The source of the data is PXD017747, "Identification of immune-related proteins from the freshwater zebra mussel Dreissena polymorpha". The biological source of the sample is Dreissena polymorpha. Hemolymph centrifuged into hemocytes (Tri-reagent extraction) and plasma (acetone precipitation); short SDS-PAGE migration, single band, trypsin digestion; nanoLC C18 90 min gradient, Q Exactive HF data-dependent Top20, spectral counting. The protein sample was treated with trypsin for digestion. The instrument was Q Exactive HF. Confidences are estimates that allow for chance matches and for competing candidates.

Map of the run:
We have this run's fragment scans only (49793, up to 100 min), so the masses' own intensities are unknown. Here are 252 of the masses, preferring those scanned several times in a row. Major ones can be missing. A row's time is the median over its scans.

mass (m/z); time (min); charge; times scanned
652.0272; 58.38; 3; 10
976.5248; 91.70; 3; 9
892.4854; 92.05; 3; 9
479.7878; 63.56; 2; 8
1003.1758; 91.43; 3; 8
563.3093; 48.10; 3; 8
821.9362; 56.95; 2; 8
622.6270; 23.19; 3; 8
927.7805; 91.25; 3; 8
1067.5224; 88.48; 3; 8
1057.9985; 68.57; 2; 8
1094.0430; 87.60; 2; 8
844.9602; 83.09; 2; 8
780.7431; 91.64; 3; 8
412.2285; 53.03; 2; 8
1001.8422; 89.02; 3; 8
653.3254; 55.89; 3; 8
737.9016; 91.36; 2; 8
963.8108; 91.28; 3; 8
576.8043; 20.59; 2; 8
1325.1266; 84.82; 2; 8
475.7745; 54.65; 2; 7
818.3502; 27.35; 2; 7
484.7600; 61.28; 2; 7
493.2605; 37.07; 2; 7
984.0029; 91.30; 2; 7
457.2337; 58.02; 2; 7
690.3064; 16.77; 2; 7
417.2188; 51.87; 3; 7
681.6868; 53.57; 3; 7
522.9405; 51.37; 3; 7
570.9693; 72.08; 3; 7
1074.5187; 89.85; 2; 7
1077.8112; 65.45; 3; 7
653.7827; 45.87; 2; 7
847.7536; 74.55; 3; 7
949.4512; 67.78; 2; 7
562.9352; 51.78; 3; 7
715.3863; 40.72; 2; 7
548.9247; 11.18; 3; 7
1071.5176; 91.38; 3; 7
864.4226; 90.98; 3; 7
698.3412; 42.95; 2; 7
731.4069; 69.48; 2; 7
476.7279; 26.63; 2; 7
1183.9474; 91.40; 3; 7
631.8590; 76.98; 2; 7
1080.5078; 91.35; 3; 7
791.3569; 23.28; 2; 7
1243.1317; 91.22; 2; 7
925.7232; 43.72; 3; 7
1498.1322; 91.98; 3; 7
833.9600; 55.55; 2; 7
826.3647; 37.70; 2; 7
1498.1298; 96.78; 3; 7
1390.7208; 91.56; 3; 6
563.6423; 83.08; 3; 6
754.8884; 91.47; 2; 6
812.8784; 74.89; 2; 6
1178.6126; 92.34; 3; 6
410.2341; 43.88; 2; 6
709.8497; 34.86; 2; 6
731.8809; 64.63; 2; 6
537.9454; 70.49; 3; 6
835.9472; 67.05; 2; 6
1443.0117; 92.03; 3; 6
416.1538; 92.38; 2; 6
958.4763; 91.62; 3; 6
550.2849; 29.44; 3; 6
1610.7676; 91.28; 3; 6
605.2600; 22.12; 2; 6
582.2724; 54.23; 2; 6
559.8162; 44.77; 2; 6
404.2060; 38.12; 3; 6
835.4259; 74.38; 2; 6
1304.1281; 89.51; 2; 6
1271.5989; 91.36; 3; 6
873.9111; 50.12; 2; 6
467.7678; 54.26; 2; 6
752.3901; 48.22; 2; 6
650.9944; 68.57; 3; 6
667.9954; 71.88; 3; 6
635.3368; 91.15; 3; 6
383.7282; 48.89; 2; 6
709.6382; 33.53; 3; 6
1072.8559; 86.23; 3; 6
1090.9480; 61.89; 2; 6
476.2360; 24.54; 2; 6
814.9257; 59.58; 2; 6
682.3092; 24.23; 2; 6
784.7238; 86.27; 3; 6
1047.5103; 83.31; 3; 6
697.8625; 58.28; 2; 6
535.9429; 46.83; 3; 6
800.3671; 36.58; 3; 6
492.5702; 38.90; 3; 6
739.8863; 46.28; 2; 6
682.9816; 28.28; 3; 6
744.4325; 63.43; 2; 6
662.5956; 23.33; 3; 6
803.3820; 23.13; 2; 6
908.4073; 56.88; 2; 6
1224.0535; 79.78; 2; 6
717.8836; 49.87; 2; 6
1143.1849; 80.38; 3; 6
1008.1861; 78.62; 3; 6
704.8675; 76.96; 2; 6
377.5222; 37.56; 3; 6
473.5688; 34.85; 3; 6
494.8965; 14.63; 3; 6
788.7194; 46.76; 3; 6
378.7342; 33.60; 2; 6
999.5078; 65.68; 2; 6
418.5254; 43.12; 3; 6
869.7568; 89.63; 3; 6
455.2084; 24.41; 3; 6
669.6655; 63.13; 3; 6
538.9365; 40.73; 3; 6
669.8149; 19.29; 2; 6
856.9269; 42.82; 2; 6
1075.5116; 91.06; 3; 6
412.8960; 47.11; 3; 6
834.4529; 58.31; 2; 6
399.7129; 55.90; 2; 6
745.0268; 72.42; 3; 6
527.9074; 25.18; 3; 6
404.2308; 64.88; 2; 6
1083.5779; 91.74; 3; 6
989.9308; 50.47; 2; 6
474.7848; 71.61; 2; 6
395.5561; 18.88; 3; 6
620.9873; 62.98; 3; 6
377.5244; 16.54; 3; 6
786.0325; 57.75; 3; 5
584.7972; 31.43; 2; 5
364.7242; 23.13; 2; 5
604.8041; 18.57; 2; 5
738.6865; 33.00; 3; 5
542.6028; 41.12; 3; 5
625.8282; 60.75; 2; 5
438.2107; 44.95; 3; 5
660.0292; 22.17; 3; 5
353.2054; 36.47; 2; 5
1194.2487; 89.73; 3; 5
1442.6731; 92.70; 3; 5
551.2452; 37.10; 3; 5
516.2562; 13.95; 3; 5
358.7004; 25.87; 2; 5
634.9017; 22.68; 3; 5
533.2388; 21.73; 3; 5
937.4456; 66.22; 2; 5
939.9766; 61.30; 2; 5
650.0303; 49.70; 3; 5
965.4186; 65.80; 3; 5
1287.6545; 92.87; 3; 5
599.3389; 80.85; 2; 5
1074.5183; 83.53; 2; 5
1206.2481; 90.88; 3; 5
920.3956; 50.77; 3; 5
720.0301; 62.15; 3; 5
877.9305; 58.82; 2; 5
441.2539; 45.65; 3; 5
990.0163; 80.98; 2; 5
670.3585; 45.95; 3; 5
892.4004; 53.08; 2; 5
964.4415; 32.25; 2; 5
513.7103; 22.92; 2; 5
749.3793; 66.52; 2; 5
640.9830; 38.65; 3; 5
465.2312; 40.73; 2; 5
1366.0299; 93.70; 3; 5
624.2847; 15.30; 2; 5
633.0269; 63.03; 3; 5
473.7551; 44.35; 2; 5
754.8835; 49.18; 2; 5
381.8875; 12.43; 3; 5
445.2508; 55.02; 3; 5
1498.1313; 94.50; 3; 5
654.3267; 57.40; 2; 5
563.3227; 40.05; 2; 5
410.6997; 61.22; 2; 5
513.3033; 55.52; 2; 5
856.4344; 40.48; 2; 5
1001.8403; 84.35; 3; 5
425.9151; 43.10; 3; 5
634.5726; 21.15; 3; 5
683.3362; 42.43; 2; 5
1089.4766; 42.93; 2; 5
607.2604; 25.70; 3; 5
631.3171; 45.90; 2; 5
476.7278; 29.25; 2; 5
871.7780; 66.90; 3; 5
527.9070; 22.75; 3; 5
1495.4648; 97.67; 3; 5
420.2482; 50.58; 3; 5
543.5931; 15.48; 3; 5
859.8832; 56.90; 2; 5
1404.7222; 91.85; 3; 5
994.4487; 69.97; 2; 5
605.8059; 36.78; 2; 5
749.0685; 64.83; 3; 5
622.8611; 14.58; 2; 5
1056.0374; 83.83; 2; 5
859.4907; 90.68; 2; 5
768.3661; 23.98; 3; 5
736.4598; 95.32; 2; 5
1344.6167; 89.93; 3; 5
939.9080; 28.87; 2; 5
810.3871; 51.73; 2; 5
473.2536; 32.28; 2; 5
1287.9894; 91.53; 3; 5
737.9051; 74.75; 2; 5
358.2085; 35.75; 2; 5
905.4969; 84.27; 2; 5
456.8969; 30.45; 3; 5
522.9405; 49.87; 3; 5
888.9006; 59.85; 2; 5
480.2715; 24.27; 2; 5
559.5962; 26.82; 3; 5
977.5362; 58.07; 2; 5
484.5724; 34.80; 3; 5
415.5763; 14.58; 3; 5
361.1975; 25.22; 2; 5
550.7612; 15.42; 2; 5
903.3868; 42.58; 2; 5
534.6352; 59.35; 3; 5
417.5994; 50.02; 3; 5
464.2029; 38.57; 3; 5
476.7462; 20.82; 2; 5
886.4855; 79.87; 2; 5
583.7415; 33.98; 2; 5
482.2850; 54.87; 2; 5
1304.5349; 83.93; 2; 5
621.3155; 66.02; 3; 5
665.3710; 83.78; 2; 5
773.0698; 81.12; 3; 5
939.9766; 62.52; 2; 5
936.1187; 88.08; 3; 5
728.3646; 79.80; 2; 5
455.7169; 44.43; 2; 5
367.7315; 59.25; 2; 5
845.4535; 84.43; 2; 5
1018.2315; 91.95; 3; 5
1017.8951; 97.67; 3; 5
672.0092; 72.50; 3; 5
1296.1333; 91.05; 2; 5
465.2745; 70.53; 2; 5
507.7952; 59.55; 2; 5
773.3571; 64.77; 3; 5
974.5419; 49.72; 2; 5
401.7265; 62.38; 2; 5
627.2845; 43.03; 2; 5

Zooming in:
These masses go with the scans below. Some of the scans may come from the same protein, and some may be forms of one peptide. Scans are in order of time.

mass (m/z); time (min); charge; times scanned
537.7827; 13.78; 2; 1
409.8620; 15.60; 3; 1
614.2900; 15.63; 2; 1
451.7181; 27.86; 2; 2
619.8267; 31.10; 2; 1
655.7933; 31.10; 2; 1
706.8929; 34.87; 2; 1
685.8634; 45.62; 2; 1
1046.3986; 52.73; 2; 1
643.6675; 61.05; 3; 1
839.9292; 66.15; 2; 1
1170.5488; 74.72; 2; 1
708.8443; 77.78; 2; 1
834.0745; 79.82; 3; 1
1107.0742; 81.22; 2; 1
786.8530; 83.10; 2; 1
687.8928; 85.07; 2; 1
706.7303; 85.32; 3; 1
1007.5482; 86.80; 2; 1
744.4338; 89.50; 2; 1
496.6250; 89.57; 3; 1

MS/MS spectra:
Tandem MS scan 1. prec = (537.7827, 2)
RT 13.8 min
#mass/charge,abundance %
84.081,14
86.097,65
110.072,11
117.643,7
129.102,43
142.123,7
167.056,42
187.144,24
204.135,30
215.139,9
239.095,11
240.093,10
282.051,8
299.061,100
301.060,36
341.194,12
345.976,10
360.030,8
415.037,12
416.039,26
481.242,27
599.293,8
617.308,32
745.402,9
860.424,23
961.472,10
Identified fragments:
84.081  K-NH3 immonium
86.097  L/I immonium
110.072  H immonium
129.102  y(1)-H2O
187.144  a(2)
204.135  y(2)
215.139  b(2)
341.194  y(3)
481.242  y(8) 2+
599.293  y(5)-H2O
617.308  y(5)
745.402  y(6)
860.424  y(7)
961.472  y(8)
Suggested sequence: LTDKEFHGK (prob. 99%)
Protein: CD109 antigen (DPMN_116580, A0A9D4QU28)

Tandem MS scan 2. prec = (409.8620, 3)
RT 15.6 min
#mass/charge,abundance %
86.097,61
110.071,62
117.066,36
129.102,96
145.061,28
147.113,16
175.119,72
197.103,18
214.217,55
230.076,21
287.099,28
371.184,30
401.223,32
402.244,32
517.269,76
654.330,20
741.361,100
Identified fragments:
86.097  L/I immonium
110.071  H immonium
117.066  a(2)
145.061  b(2)
175.119  y(1)
230.076  ND internal
287.099  GND internal
371.184  y(6) 2+
402.244  y(3)
517.269  y(4)
654.330  y(5)
741.361  y(6)
Suggested sequence: SGNDISHDQVR (prob. 99%)
Protein: CD109 antigen (DPMN_116580, A0A9D4QU28)

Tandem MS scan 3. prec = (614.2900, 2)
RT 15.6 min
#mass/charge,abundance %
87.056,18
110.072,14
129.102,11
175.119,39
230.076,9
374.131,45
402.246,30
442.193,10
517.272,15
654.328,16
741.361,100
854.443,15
Same neutral mass as scan 2, in a different charge state and at about the same time. Recurring here: that scan's y(1), y(3), y(4), y(5) and y(6).
Identified fragments:
87.056  N immonium
110.072  H immonium
175.119  y(1)
230.076  ND internal
374.131  b(4)
402.246  y(3)
517.272  y(4)
654.328  y(5)
741.361  y(6)
854.443  y(7)
Suggested sequence: SGNDISHDQVR (prob. 99%)
Protein: CD109 antigen (DPMN_116580, A0A9D4QU28)

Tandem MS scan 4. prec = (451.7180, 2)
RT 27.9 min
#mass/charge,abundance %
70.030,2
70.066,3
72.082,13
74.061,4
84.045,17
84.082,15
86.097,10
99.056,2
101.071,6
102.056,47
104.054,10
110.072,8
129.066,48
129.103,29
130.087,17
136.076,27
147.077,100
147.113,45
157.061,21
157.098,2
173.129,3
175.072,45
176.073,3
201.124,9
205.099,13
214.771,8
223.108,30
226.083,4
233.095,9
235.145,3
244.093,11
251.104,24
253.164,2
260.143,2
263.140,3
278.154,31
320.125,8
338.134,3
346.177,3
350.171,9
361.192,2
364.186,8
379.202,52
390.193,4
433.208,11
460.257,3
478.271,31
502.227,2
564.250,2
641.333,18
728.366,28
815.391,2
Identified fragments:
72.082  V immonium
74.061  T immonium
84.082  K-NH3 immonium
104.054  M immonium
129.103  y(1)-H2O
130.087  y(1)-NH3
136.076  Y immonium
147.077  a(2)
147.113  y(1)
157.061  b(2)-H2O
175.072  b(2)
176.073  b(2) M+1
205.099  MT-CO internal
223.108  SY-CO internal
233.095  MT internal
235.145  YV-CO internal
244.093  b(3)-H2O
251.104  SY internal
263.140  YV internal
320.125  SSY-H2O internal
338.134  SSY internal
350.171  SYV internal
361.192  y(3)-H2O
379.202  y(3)
460.257  y(4)-H2O
478.271  y(4)
641.333  y(5)
728.366  y(6)
815.391  y(7)
Suggested sequence: SSSYVMTK (prob. 80%) or SSSYVTMK (prob. 15%)
Protein: Uncharacterized protein (DPMN_046911, A0A9D4I1C8), if the peptide is right

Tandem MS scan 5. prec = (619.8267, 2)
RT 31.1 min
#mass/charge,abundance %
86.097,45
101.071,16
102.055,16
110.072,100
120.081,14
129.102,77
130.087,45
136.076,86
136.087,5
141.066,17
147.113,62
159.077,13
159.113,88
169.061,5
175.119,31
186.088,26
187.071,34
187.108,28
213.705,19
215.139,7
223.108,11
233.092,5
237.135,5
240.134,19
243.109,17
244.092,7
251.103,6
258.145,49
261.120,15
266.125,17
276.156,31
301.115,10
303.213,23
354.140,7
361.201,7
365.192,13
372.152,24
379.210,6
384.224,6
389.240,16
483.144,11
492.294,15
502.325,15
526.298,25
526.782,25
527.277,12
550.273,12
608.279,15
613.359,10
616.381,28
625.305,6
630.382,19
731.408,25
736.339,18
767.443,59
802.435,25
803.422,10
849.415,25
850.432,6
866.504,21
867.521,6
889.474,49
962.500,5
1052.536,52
Identified fragments:
86.097  L/I immonium
102.055  E immonium
136.076  Y immonium
159.113  a(2)
175.119  y(1)
187.108  b(2)
303.213  y(2)
526.782  y(9) 2+
616.381  y(5)
731.408  y(6)
802.435  y(7)
889.474  y(8)
1052.536  y(9)
Suggested sequence: SVYSADAIEKR (prob. 90%)
Protein: CD109 antigen (DPMN_116580, A0A9D4QU28)

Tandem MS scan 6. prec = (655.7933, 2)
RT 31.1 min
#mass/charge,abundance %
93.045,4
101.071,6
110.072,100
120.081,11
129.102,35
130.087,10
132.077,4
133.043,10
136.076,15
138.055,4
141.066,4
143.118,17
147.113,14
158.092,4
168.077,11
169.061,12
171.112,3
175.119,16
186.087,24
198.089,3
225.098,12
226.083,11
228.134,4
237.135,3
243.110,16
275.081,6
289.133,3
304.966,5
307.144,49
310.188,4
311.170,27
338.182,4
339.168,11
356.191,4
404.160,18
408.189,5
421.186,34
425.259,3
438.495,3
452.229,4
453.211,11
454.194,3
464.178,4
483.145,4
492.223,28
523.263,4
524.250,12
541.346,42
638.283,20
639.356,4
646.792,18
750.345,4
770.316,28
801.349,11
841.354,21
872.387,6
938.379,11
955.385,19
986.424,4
Identified fragments:
101.071  a(1)
129.102  y(1)-H2O
130.087  y(1)-NH3
133.043  C(cam) immonium
136.076  Y immonium
143.118  GL-CO internal
147.113  y(1)
158.092  a(2)
168.077  b(2)-H2O
169.061  b(2)-NH3
171.112  GL internal
186.087  b(2)
225.098  b(3)-H2O
226.083  b(3)-NH3
228.134  LN internal
243.110  b(3)
275.081  NC[+57.0215] internal
289.133  y(2)-H2O
307.144  y(2)
338.182  b(4)-H2O
339.168  b(4)-NH3
356.191  b(4)
404.160  y(3)-NH3
421.186  y(3)
452.229  b(5)-H2O
453.211  b(5)-NH3
464.178  NADY internal
492.223  y(4)
523.263  b(6)-H2O
524.250  b(6)-NH3
638.283  b(7)-H2O
646.792  p-H2O 2+
770.316  y(6)
801.349  b(8)-H2O
841.354  y(7)
872.387  b(9)-H2O
938.379  y(8)-NH3
955.385  y(8)
986.424  b(10)-H2O
Suggested sequence: QGGLNADYANC[+57.0215]K (prob. 99%)
Protein: Cystatin domain-containing protein (DPMN_095017, A0A9D4L8G9)

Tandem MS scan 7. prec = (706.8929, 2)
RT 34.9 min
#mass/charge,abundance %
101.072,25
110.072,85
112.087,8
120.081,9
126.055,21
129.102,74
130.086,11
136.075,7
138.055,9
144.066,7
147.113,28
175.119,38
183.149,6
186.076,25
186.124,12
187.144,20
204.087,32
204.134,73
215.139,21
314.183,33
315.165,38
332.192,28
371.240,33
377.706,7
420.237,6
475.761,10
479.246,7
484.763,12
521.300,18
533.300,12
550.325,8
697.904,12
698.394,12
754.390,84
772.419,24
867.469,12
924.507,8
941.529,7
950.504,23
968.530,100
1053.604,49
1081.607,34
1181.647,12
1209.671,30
Identified fragments:
101.072  Q immonium
112.087  R-NH3 immonium
129.102  y(1)-H2O
130.086  y(1)-NH3
147.113  y(1)
186.124  y(2)-H2O
187.144  a(2)
204.134  y(2)
215.139  b(2)
314.183  y(3)-H2O
315.165  y(3)-NH3
332.192  y(3)
371.240  b(3)
475.761  b(9)-H2O 2+
484.763  b(9) 2+
697.904  p-H2O 2+
698.394  p-NH3 2+
754.390  b(7)
867.469  b(8)
950.504  b(9)-H2O
968.530  b(9)
1053.604  a(10)
1081.607  b(10)
1181.647  y(11)-NH3
1209.671  b(11)
Suggested sequence: TIRPGNDLTIQGK (prob. 90%)
Protein: CD109 antigen (DPMN_116580, A0A9D4QU28)

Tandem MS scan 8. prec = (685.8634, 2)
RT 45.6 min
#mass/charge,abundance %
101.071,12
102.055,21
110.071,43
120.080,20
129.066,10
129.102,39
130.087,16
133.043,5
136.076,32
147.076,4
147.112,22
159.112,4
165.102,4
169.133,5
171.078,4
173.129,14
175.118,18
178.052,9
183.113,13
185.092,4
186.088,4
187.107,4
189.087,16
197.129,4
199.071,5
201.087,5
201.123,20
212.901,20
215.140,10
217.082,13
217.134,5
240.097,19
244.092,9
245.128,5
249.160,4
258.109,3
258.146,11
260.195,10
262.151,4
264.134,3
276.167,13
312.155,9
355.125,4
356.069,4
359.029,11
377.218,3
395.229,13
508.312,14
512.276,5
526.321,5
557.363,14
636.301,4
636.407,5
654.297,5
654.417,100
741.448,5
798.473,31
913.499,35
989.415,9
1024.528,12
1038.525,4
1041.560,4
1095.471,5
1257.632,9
Identified fragments:
101.071  Q immonium
102.055  E immonium
129.102  y(1)-H2O
130.087  y(1)-NH3
147.112  y(1)
173.129  a(2)
183.113  b(2)-H2O
185.092  SP internal
189.087  SE-CO internal
199.071  SE-H2O internal
201.123  b(2)
217.082  SE internal
240.097  EQ-H2O internal
244.092  QD internal
258.109  EQ internal
260.195  y(2)
312.155  b(3)-H2O
395.229  PPSI internal
508.312  PPSII internal
512.276  y(10)-H2O 2+
557.363  y(5)
636.407  y(6)-H2O
654.417  y(6)
741.448  y(7)
798.473  y(8)
913.499  y(9)
1024.528  y(10)-NH3
1041.560  y(10)
1257.632  y(12)
Suggested sequence: ISEQDGSPPSIIK (prob. 99%)
Protein: CD109 antigen (DPMN_116580, A0A9D4QU28)

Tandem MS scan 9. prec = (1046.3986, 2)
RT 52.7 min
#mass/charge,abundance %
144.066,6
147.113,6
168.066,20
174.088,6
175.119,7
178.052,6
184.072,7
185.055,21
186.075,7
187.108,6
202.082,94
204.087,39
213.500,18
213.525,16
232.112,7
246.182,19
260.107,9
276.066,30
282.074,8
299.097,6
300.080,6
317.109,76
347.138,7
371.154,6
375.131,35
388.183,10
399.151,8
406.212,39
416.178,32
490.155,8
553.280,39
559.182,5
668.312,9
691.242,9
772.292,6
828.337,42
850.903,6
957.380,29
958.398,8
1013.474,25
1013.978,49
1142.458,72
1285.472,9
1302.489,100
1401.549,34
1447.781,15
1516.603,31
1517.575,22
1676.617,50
Identified fragments:
147.113  y(1)
174.088  a(2)
184.072  b(2)-H2O
185.055  b(2)-NH3
202.082  b(2)
232.112  VC[+57.0215]-CO internal
246.182  y(2)
260.107  VC[+57.0215] internal
276.066  C[+57.0215]D internal
299.097  b(3)-H2O
300.080  b(3)-NH3
317.109  b(3)
375.131  DVC[+57.0215] internal
388.183  a(4)
399.151  b(4)-NH3
406.212  y(3)
416.178  b(4)
553.280  y(4)
559.182  b(5)-NH3
668.312  y(5)
691.242  b(6)
772.292  b(7)-H2O
828.337  y(6)
957.380  y(7)
1142.458  y(9)
1285.472  y(10)-NH3
1302.489  y(10)
1401.549  y(11)
1676.617  y(13)
Suggested sequence: NSDVC[+57.0215]DVC[+57.0215]GQEC[+57.0215]DFC[+57.0215]VK (prob. 99%)
Protein: CD109 antigen (DPMN_116580, A0A9D4QU28)

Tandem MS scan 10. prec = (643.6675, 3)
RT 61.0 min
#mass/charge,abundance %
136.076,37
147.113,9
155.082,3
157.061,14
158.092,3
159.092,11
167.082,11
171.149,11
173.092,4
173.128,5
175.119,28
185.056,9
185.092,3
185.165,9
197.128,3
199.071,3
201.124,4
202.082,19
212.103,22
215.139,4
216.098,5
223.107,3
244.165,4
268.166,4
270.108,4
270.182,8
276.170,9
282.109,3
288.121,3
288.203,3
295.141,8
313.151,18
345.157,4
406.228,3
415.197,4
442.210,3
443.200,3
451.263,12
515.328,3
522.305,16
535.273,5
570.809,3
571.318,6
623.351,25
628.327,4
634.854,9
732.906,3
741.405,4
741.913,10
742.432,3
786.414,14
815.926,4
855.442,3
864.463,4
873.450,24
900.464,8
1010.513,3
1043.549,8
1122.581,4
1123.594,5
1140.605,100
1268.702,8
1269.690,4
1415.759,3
Identified fragments:
136.076  Y immonium
155.082  PG internal
158.092  y(1)-NH3
173.092  TA internal
173.128  LS-CO internal
175.119  y(1)
185.056  b(2)-NH3
201.124  LS internal
202.082  b(2)
212.103  NP internal
216.098  NT internal
268.166  PGL internal
276.170  FK internal
282.109  b(3)-NH3
288.203  y(2)
295.141  PNT-H2O internal
313.151  PNT internal
451.263  y(3)
522.305  y(4)
570.809  y(10) 2+
623.351  y(5)
634.854  y(11) 2+
786.414  y(6)
815.926  y(14) 2+
855.442  y(7)-H2O
864.463  y(15) 2+
873.450  y(7)
1043.549  y(9)
1122.581  y(10)-H2O
1123.594  y(10)-NH3
1140.605  y(10)
1268.702  y(11)
1415.759  y(12)
Suggested sequence: SNPNTFKPGLSYTAYLR (prob. 99%)
Protein: CD109 antigen (DPMN_108528, A0A9D4K9B4)

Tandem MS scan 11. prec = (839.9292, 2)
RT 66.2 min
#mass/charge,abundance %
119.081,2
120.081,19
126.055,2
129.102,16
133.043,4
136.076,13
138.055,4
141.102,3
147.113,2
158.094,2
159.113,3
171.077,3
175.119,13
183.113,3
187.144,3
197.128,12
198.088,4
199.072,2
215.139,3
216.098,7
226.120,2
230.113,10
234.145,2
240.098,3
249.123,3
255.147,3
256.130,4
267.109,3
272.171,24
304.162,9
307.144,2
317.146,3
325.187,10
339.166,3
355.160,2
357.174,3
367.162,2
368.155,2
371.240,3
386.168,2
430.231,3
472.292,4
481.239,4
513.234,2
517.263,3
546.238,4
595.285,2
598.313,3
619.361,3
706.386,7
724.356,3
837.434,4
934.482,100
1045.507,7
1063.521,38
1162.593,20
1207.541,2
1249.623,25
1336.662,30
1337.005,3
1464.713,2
Identified fragments:
120.081  F immonium
158.094  y(1)-NH3
175.119  y(1)
187.144  a(2)
197.128  b(2)-H2O
198.088  QS-H2O internal
215.139  b(2)
216.098  QS internal
230.113  TQ internal
249.123  FT internal
255.147  y(2)-NH3
272.171  y(2)
317.146  TQS internal
325.187  b(3)-H2O
371.240  y(3)
430.231  b(4)
472.292  y(4)
517.263  b(5)
598.313  b(6)-H2O
619.361  y(5)
706.386  y(6)
724.356  y(13)-NH3 2+
837.434  y(7)
934.482  y(8)
1045.507  y(9)-H2O
1063.521  y(9)
1162.593  y(10)
1249.623  y(11)
1336.662  y(12)
1464.713  y(13)
Suggested sequence: LTQSSVEPMSFTVPR (prob. 99%)
Protein: Coronin (DPMN_056137, A0A9D4CSN0)

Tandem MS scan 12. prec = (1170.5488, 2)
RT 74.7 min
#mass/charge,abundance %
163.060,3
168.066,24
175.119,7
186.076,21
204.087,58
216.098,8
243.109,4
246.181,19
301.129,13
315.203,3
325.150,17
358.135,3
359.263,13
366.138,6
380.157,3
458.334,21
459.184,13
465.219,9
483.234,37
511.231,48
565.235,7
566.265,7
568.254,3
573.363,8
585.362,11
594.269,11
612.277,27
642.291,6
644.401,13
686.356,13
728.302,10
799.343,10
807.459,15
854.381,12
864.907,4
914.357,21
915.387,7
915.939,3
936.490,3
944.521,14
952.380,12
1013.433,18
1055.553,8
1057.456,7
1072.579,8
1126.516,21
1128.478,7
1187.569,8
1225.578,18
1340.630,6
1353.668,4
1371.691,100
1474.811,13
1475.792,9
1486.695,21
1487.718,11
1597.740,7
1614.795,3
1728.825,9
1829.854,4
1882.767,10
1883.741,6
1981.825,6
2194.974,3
Identified fragments:
216.098  TN internal
243.109  NQ internal
246.181  y(2)
301.129  HY internal
325.150  b(4)
358.135  NQD internal
359.263  y(3)
458.334  y(4)
459.184  TNQD internal
483.234  a(5)
511.231  b(5)
565.235  PSDQH internal
573.363  y(5)
594.269  b(6)-H2O
612.277  b(6)
644.401  y(6)
686.356  y(12) 2+
728.302  PSDQHY internal
807.459  y(7)
854.381  b(8)
864.907  y(15) 2+
944.521  y(8)
952.380  b(9)-NH3
1055.553  y(9)-NH3
1072.579  y(9)
1353.668  y(12)-H2O
1371.691  y(12)
1486.695  y(13)
1597.740  y(14)-NH3
1614.795  y(14)
1728.825  y(15)
1829.854  y(16)
1882.767  b(17)
1981.825  b(18)
Suggested sequence: [-17.0265]-QVGGWTNQDPSDQHYADVLVK (prob. 99%)
Protein: Cystatin domain-containing protein (DPMN_095017, A0A9D4L8G9)

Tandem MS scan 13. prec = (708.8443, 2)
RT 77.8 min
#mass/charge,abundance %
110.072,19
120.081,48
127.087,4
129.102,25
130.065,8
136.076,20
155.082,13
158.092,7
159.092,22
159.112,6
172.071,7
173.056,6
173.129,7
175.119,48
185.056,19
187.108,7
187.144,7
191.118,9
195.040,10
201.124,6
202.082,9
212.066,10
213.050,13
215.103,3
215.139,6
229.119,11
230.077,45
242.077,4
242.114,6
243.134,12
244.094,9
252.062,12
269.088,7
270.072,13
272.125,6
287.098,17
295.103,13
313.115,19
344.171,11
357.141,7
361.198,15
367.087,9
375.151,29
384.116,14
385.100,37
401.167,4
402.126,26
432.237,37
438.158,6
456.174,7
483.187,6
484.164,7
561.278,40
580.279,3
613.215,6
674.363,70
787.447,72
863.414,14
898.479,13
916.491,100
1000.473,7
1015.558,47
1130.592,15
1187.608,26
Identified fragments:
158.092  y(1)-NH3
159.092  W immonium
172.071  NG internal
173.056  GD internal
175.119  y(1)
187.108  DV-CO internal
201.124  VE-CO internal
202.082  a(2)
212.066  b(2)-H2O
213.050  b(2)-NH3
215.103  DV internal
215.139  EI-CO internal
229.119  VE internal
230.077  b(2)
243.134  EI internal
269.088  b(3)-H2O
270.072  b(3)-NH3
272.125  GDV internal
287.098  b(3)
344.171  y(2)-NH3
361.198  y(2)
384.116  b(4)-H2O
385.100  b(4)-NH3
401.167  GDVE internal
402.126  b(4)
432.237  y(3)
483.187  b(5)-H2O
484.164  b(5)-NH3
561.278  y(4)
613.215  b(6)-NH3
674.363  y(5)
787.447  y(6)
898.479  y(7)-H2O
916.491  y(7)
1015.558  y(8)
1130.592  y(9)
1187.608  y(10)
Suggested sequence: DNGDVEIIEAWR (prob. 99%)
Protein: glutamate dehydrogenase [NAD(P)(+)] (DPMN_024306, A0A9D4LPJ0)

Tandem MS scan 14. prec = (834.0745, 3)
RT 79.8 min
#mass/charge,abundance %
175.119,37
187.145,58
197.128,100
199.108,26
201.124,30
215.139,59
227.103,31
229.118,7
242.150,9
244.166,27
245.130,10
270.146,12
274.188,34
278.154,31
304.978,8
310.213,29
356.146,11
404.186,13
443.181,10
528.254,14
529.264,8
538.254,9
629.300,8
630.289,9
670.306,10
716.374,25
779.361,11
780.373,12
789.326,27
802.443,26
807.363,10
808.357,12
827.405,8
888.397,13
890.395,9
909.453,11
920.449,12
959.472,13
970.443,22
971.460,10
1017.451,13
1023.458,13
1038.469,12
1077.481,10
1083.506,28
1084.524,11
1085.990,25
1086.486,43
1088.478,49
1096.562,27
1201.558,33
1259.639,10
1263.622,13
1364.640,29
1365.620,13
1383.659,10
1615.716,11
Identified fragments:
187.145  a(2)
197.128  b(2)-H2O
199.108  PE-CO internal
201.124  SI internal
215.139  b(2)
227.103  PE internal
229.118  EV internal
278.154  y(2)
310.213  b(3)-H2O
356.146  PEE internal
443.181  PEES internal
528.254  y(4)
629.300  y(5)
670.306  PEESIN internal
789.326  y(6)
808.357  y(13) 2+
827.405  p-H2O 3+
888.397  y(7)
1017.451  y(8)
1077.481  y(18)-NH3 2+
1085.990  y(18) 2+
1086.486  y(18) 2+ M+1
1088.478  y(9)
1201.558  y(10)
1364.640  y(11)
1615.716  y(13)
Suggested sequence: ITLPEESINHYIAEVC[+57.0215]TSYMK with an M+2 precursor (prob. 99%)
Protein: CD109 antigen (DPMN_116580, A0A9D4QU28)

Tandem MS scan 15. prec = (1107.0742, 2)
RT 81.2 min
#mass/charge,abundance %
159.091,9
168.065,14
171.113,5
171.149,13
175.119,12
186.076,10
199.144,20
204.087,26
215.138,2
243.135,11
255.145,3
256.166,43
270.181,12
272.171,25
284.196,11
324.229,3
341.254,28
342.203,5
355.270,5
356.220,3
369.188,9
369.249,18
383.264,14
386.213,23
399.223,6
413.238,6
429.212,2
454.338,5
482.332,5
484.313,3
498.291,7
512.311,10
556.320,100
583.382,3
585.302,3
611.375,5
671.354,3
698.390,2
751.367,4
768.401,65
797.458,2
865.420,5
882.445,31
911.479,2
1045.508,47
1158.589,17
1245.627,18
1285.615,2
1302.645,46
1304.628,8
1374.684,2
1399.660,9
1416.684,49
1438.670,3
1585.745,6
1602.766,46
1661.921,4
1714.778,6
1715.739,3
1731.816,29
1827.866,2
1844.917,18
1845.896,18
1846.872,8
Identified fragments:
159.091  W immonium
171.113  GI internal
171.149  a(2)
175.119  y(1)
199.144  b(2)
215.138  LE-CO internal
243.135  LE internal
255.145  y(2)-NH3
256.166  b(3)
270.181  VGI internal
272.171  y(2)
284.196  GIL internal
341.254  a(4)
356.220  ILE internal
369.188  y(3)-NH3
369.249  b(4)
383.264  VGIL internal
386.213  y(3)
413.238  GILE internal
429.212  LEW internal
454.338  a(5)
482.332  b(5)
556.320  y(5)
583.382  a(6)
611.375  b(6)
671.354  y(6)
751.367  y(7)-NH3
768.401  y(7)
797.458  b(7)
865.420  y(8)-NH3
882.445  y(8)
1045.508  y(9)
1158.589  y(10)
1245.627  y(11)
1285.615  y(12)-NH3
1302.645  y(12)
1399.660  y(13)-NH3
1416.684  y(13)
1585.745  y(14)-NH3
1602.766  y(14)
1714.778  y(15)-NH3
1731.816  y(15)
1827.866  y(16)-NH3
Suggested sequence: VVGILEWNGSIYNPDGINPR (prob. 99%)
Protein: glutamate dehydrogenase [NAD(P)(+)] (DPMN_024306, A0A9D4LPJ0)

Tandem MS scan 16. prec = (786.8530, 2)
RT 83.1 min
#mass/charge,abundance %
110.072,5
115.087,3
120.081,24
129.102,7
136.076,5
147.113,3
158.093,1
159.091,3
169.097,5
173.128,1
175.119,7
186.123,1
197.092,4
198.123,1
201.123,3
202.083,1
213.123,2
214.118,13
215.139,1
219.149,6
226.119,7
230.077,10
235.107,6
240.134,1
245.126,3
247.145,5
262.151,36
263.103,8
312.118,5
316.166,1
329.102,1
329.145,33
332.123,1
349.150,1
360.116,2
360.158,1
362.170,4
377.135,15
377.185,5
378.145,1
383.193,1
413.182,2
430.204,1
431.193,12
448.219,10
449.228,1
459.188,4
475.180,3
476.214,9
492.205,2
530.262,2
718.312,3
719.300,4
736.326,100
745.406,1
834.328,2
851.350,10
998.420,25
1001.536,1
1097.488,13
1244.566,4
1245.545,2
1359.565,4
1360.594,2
Identified fragments:
120.081  F immonium
158.093  y(1)-NH3
175.119  y(1)
186.123  a(2)
197.092  b(2)-NH3
202.083  ND-CO internal
214.118  b(2)
219.149  FV-CO internal
230.077  ND internal
235.107  DF-CO internal
245.126  y(2)-NH3
247.145  FV internal
262.151  y(2)
263.103  DF internal
312.118  b(3)-NH3
329.145  b(3)
360.158  FDP internal
362.170  DFV internal
448.219  a(4)
459.188  b(4)-NH3
475.180  y(4)-NH3
476.214  b(4)
492.205  y(4)
718.312  y(6)-H2O
719.300  y(6)-NH3
736.326  y(6)
834.328  y(7)-NH3
851.350  y(7)
998.420  y(8)
1097.488  y(9)
1244.566  y(10)
Suggested sequence: VNDFVFDPFDDSR (prob. 99%)
Protein: Coronin (DPMN_056137, A0A9D4CSN0)

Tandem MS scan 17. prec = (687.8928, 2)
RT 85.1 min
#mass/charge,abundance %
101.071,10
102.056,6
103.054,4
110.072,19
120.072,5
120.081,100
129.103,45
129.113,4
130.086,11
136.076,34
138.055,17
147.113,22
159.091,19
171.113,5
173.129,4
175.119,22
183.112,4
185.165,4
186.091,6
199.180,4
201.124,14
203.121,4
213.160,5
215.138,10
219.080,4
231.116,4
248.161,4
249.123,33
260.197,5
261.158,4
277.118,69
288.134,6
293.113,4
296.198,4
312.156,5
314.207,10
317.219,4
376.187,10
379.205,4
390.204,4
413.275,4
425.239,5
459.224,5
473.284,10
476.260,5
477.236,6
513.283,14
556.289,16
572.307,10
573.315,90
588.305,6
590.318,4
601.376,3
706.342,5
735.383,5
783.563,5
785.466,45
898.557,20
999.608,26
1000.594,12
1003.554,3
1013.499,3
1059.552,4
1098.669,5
Identified fragments:
102.056  E immonium
120.081  F immonium
129.113  R immonium
173.129  VT-CO internal
175.119  y(1)
183.112  VT-H2O internal
185.165  LV-CO internal
201.124  VT internal
213.160  LV internal
215.138  TL internal
249.123  a(2)
277.118  b(2)
296.198  VTL-H2O internal
314.207  VTL internal
376.187  b(3)
379.205  y(3)
413.275  VTLV internal
459.224  b(4)-H2O
476.260  y(4)
477.236  b(4)
556.289  y(5)-NH3
572.307  b(5)-H2O
573.315  y(5)
590.318  b(5)
785.466  y(7)
898.557  y(8)
999.608  y(9)
1098.669  y(10)
Suggested sequence: FEVTLVLPPFGR (prob. 99%)
Protein: CD109 antigen (DPMN_116580, A0A9D4QU28)

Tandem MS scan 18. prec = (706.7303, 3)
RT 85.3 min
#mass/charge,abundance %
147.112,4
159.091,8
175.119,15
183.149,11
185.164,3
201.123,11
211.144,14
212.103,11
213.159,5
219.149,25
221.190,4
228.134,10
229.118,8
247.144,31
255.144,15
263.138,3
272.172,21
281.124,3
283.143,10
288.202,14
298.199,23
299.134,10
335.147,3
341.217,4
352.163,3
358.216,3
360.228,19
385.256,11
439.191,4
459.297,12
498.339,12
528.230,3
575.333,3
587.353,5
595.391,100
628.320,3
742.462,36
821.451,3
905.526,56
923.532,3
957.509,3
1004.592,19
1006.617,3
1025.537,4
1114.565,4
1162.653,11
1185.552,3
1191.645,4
Identified fragments:
175.119  y(1)
183.149  PI-CO internal
185.164  VL-CO internal
211.144  PI internal
212.103  PN internal
213.159  VL internal
219.149  a(2)
228.134  VQ internal
247.144  b(2)
255.144  y(2)-NH3
263.138  VY internal
272.172  y(2)
281.124  PNS-H2O internal
298.199  y(5) 2+
299.134  PNS internal
341.217  LVQ internal
360.228  b(3)
385.256  y(3)
459.297  b(4)
498.339  y(4)
587.353  b(5)
595.391  y(5)
742.462  y(6)
905.526  y(7)
1004.592  y(8)
1025.537  b(10)-H2O
1162.653  y(10)
Suggested sequence: FVLVQPNSASAVYFPIIPR (prob. 99%)
Protein: CD109 antigen (DPMN_116580, A0A9D4QU28)

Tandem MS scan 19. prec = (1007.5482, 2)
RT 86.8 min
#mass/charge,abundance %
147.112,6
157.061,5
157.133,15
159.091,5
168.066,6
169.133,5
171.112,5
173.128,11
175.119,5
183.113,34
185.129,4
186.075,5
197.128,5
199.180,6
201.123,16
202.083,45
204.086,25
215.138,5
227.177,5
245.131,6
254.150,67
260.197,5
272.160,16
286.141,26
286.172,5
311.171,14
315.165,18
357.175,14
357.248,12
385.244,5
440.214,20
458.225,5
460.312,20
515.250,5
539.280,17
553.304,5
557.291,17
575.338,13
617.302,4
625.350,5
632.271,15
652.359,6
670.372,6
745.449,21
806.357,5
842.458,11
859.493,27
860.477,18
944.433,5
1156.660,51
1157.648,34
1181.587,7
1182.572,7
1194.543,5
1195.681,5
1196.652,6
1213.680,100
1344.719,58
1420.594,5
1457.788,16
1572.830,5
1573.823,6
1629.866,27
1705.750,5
Identified fragments:
147.112  y(1)
157.133  AI-CO internal
171.112  IG internal
173.128  a(2)
183.113  b(2)-H2O
185.129  AI internal
199.180  LI-CO internal
201.123  b(2)
227.177  LI internal
245.131  LM internal
254.150  b(3)-H2O
260.197  y(2)
272.160  b(3)
286.141  IGD internal
315.165  SIN internal
357.175  AIGD internal
357.248  a(4)
385.244  b(4)
460.312  y(4)
539.280  b(6)-H2O
557.291  b(6)
575.338  y(5)
652.359  b(7)-H2O
670.372  b(7)
745.449  y(7)
842.458  y(8)-NH3
859.493  y(8)
1156.660  y(11)
1195.681  y(12)-H2O
1196.652  y(12)-NH3
1213.680  y(12)
1344.719  y(13)
1457.788  y(14)
1572.830  y(15)
1573.823  y(15) M+1
1629.866  y(16)
Suggested sequence: VTAIGDLMGPSINGLDSLIK (prob. 99%)
Protein: CD109 antigen (DPMN_116580, A0A9D4QU28)

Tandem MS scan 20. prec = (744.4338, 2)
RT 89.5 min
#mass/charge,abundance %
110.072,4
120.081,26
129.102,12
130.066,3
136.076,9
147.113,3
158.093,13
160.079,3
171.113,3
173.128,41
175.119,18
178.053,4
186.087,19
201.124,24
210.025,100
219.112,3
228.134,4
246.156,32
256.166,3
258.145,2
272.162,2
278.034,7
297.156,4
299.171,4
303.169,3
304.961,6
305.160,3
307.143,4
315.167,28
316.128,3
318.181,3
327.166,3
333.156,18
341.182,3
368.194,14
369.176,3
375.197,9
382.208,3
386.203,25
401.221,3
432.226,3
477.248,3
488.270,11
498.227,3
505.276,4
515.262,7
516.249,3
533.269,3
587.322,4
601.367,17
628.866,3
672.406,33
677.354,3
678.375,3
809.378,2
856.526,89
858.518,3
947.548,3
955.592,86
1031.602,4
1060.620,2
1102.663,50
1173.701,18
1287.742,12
Identified fragments:
120.081  F immonium
158.093  y(1)-NH3
173.128  a(2)
175.119  y(1)
186.087  NA internal
201.124  b(2)
219.112  AF internal
228.134  LN internal
246.156  y(2)
256.166  LAA internal
297.156  b(3)-H2O
299.171  LNA internal
315.167  b(3)
318.181  AFV internal
333.156  NAF internal
368.194  b(4)-H2O
369.176  b(4)-NH3
375.197  y(3)
386.203  b(4)
432.226  NAFV internal
505.276  a(5)
515.262  b(5)-H2O
516.249  b(5)-NH3
533.269  b(5)
601.367  y(5)
672.406  y(6)
856.526  y(8)
955.592  y(9)
1102.663  y(10)
1173.701  y(11)
1287.742  y(12)
Suggested sequence: SLNAFVLAALLEAR (prob. 99%)
Protein: CD109 antigen (DPMN_116580, A0A9D4QU28)

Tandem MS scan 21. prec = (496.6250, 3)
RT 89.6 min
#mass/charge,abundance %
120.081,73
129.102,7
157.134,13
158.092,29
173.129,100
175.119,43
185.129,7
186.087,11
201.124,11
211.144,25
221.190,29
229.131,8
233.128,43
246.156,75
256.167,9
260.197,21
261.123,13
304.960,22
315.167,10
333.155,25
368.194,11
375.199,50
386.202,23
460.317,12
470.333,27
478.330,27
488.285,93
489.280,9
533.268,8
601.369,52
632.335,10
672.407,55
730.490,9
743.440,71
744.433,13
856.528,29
The same neutral mass as scan 20, at another charge and at about the same time. Recurring here: that scan's b(4), b(5), y(1), y(2), y(3), y(5), y(6) and y(8).
Identified fragments:
120.081  F immonium
157.134  LA-CO internal
158.092  y(1)-NH3
173.129  a(2)
175.119  y(1)
185.129  LA internal
186.087  NA internal
201.124  b(2)
229.131  y(2)-NH3
246.156  y(2)
256.167  LAA internal
315.167  b(3)
333.155  NAF internal
368.194  b(4)-H2O
375.199  y(3)
386.202  b(4)
488.285  y(4)
533.268  b(5)
601.369  y(5)
632.335  b(6)
672.407  y(6)
743.440  y(7)
744.433  p 2+
856.528  y(8)
Suggested sequence: SLNAFVLAALLEAR (prob. 99%)
Protein: CD109 antigen (DPMN_116580, A0A9D4QU28)

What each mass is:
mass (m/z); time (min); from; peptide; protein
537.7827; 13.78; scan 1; LTDKEFHGK; CD109 antigen (A0A9D4QU28)
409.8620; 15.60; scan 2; SGNDISHDQVR; CD109 antigen (A0A9D4QU28)
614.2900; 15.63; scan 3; SGNDISHDQVR; CD109 antigen (A0A9D4QU28)
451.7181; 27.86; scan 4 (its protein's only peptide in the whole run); SSSYVMTK (uncertain); Uncharacterized protein (A0A9D4I1C8), if the peptide is right (rests on one peptide)
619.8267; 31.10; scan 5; SVYSADAIEKR; CD109 antigen (A0A9D4QU28)
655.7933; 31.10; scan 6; QGGLNADYANC[+57.0215]K; Cystatin domain-containing protein (A0A9D4L8G9)
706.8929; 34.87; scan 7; TIRPGNDLTIQGK; CD109 antigen (A0A9D4QU28)
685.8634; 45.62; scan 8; ISEQDGSPPSIIK; CD109 antigen (A0A9D4QU28)
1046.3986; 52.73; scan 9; NSDVC[+57.0215]DVC[+57.0215]GQEC[+57.0215]DFC[+57.0215]VK; CD109 antigen (A0A9D4QU28)
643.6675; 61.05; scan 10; SNPNTFKPGLSYTAYLR; CD109 antigen (A0A9D4K9B4)
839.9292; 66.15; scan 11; LTQSSVEPMSFTVPR; Coronin (A0A9D4CSN0)
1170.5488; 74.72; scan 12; [-17.0265]-QVGGWTNQDPSDQHYADVLVK; Cystatin domain-containing protein (A0A9D4L8G9)
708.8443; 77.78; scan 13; DNGDVEIIEAWR; glutamate dehydrogenase [NAD(P)(+)] (A0A9D4LPJ0)
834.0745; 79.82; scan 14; ITLPEESINHYIAEVC[+57.0215]TSYMK with an M+2 precursor; CD109 antigen (A0A9D4QU28)
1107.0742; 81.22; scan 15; VVGILEWNGSIYNPDGINPR; glutamate dehydrogenase [NAD(P)(+)] (A0A9D4LPJ0)
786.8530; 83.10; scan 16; VNDFVFDPFDDSR; Coronin (A0A9D4CSN0)
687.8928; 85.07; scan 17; FEVTLVLPPFGR; CD109 antigen (A0A9D4QU28)
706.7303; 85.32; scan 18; FVLVQPNSASAVYFPIIPR; CD109 antigen (A0A9D4QU28)
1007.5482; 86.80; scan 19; VTAIGDLMGPSINGLDSLIK; CD109 antigen (A0A9D4QU28)
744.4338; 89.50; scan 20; SLNAFVLAALLEAR; CD109 antigen (A0A9D4QU28)
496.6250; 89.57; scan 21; SLNAFVLAALLEAR; CD109 antigen (A0A9D4QU28)

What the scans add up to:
- Scans 1, 2, 3, 5, 7, 8, 9, 14, 17, 18, 19, 20 and 21: 11 peptides of CD109 antigen (DPMN_116580, A0A9D4QU28). These scans cover residues 86-98, 300-320, 444-456, 705-715, 937-955, 968-978, 1025-1044, 1176-1189, 1413-1433 and 1528-1544 of its 1557 residues.
- Scans 6 and 12: 2 peptides of Cystatin domain-containing protein (DPMN_095017, A0A9D4L8G9). These scans cover residues 201-221 and 225-236 of its 446 residues.
- Scans 11 and 16: 2 peptides of Coronin (DPMN_056137, A0A9D4CSN0). These scans cover residues 80-92 and 333-347 of its 425 residues.
- Scans 13 and 15: 2 peptides of glutamate dehydrogenase [NAD(P)(+)] (DPMN_024306, A0A9D4LPJ0). These scans cover residues 110-121 and 312-331 of its 543 residues.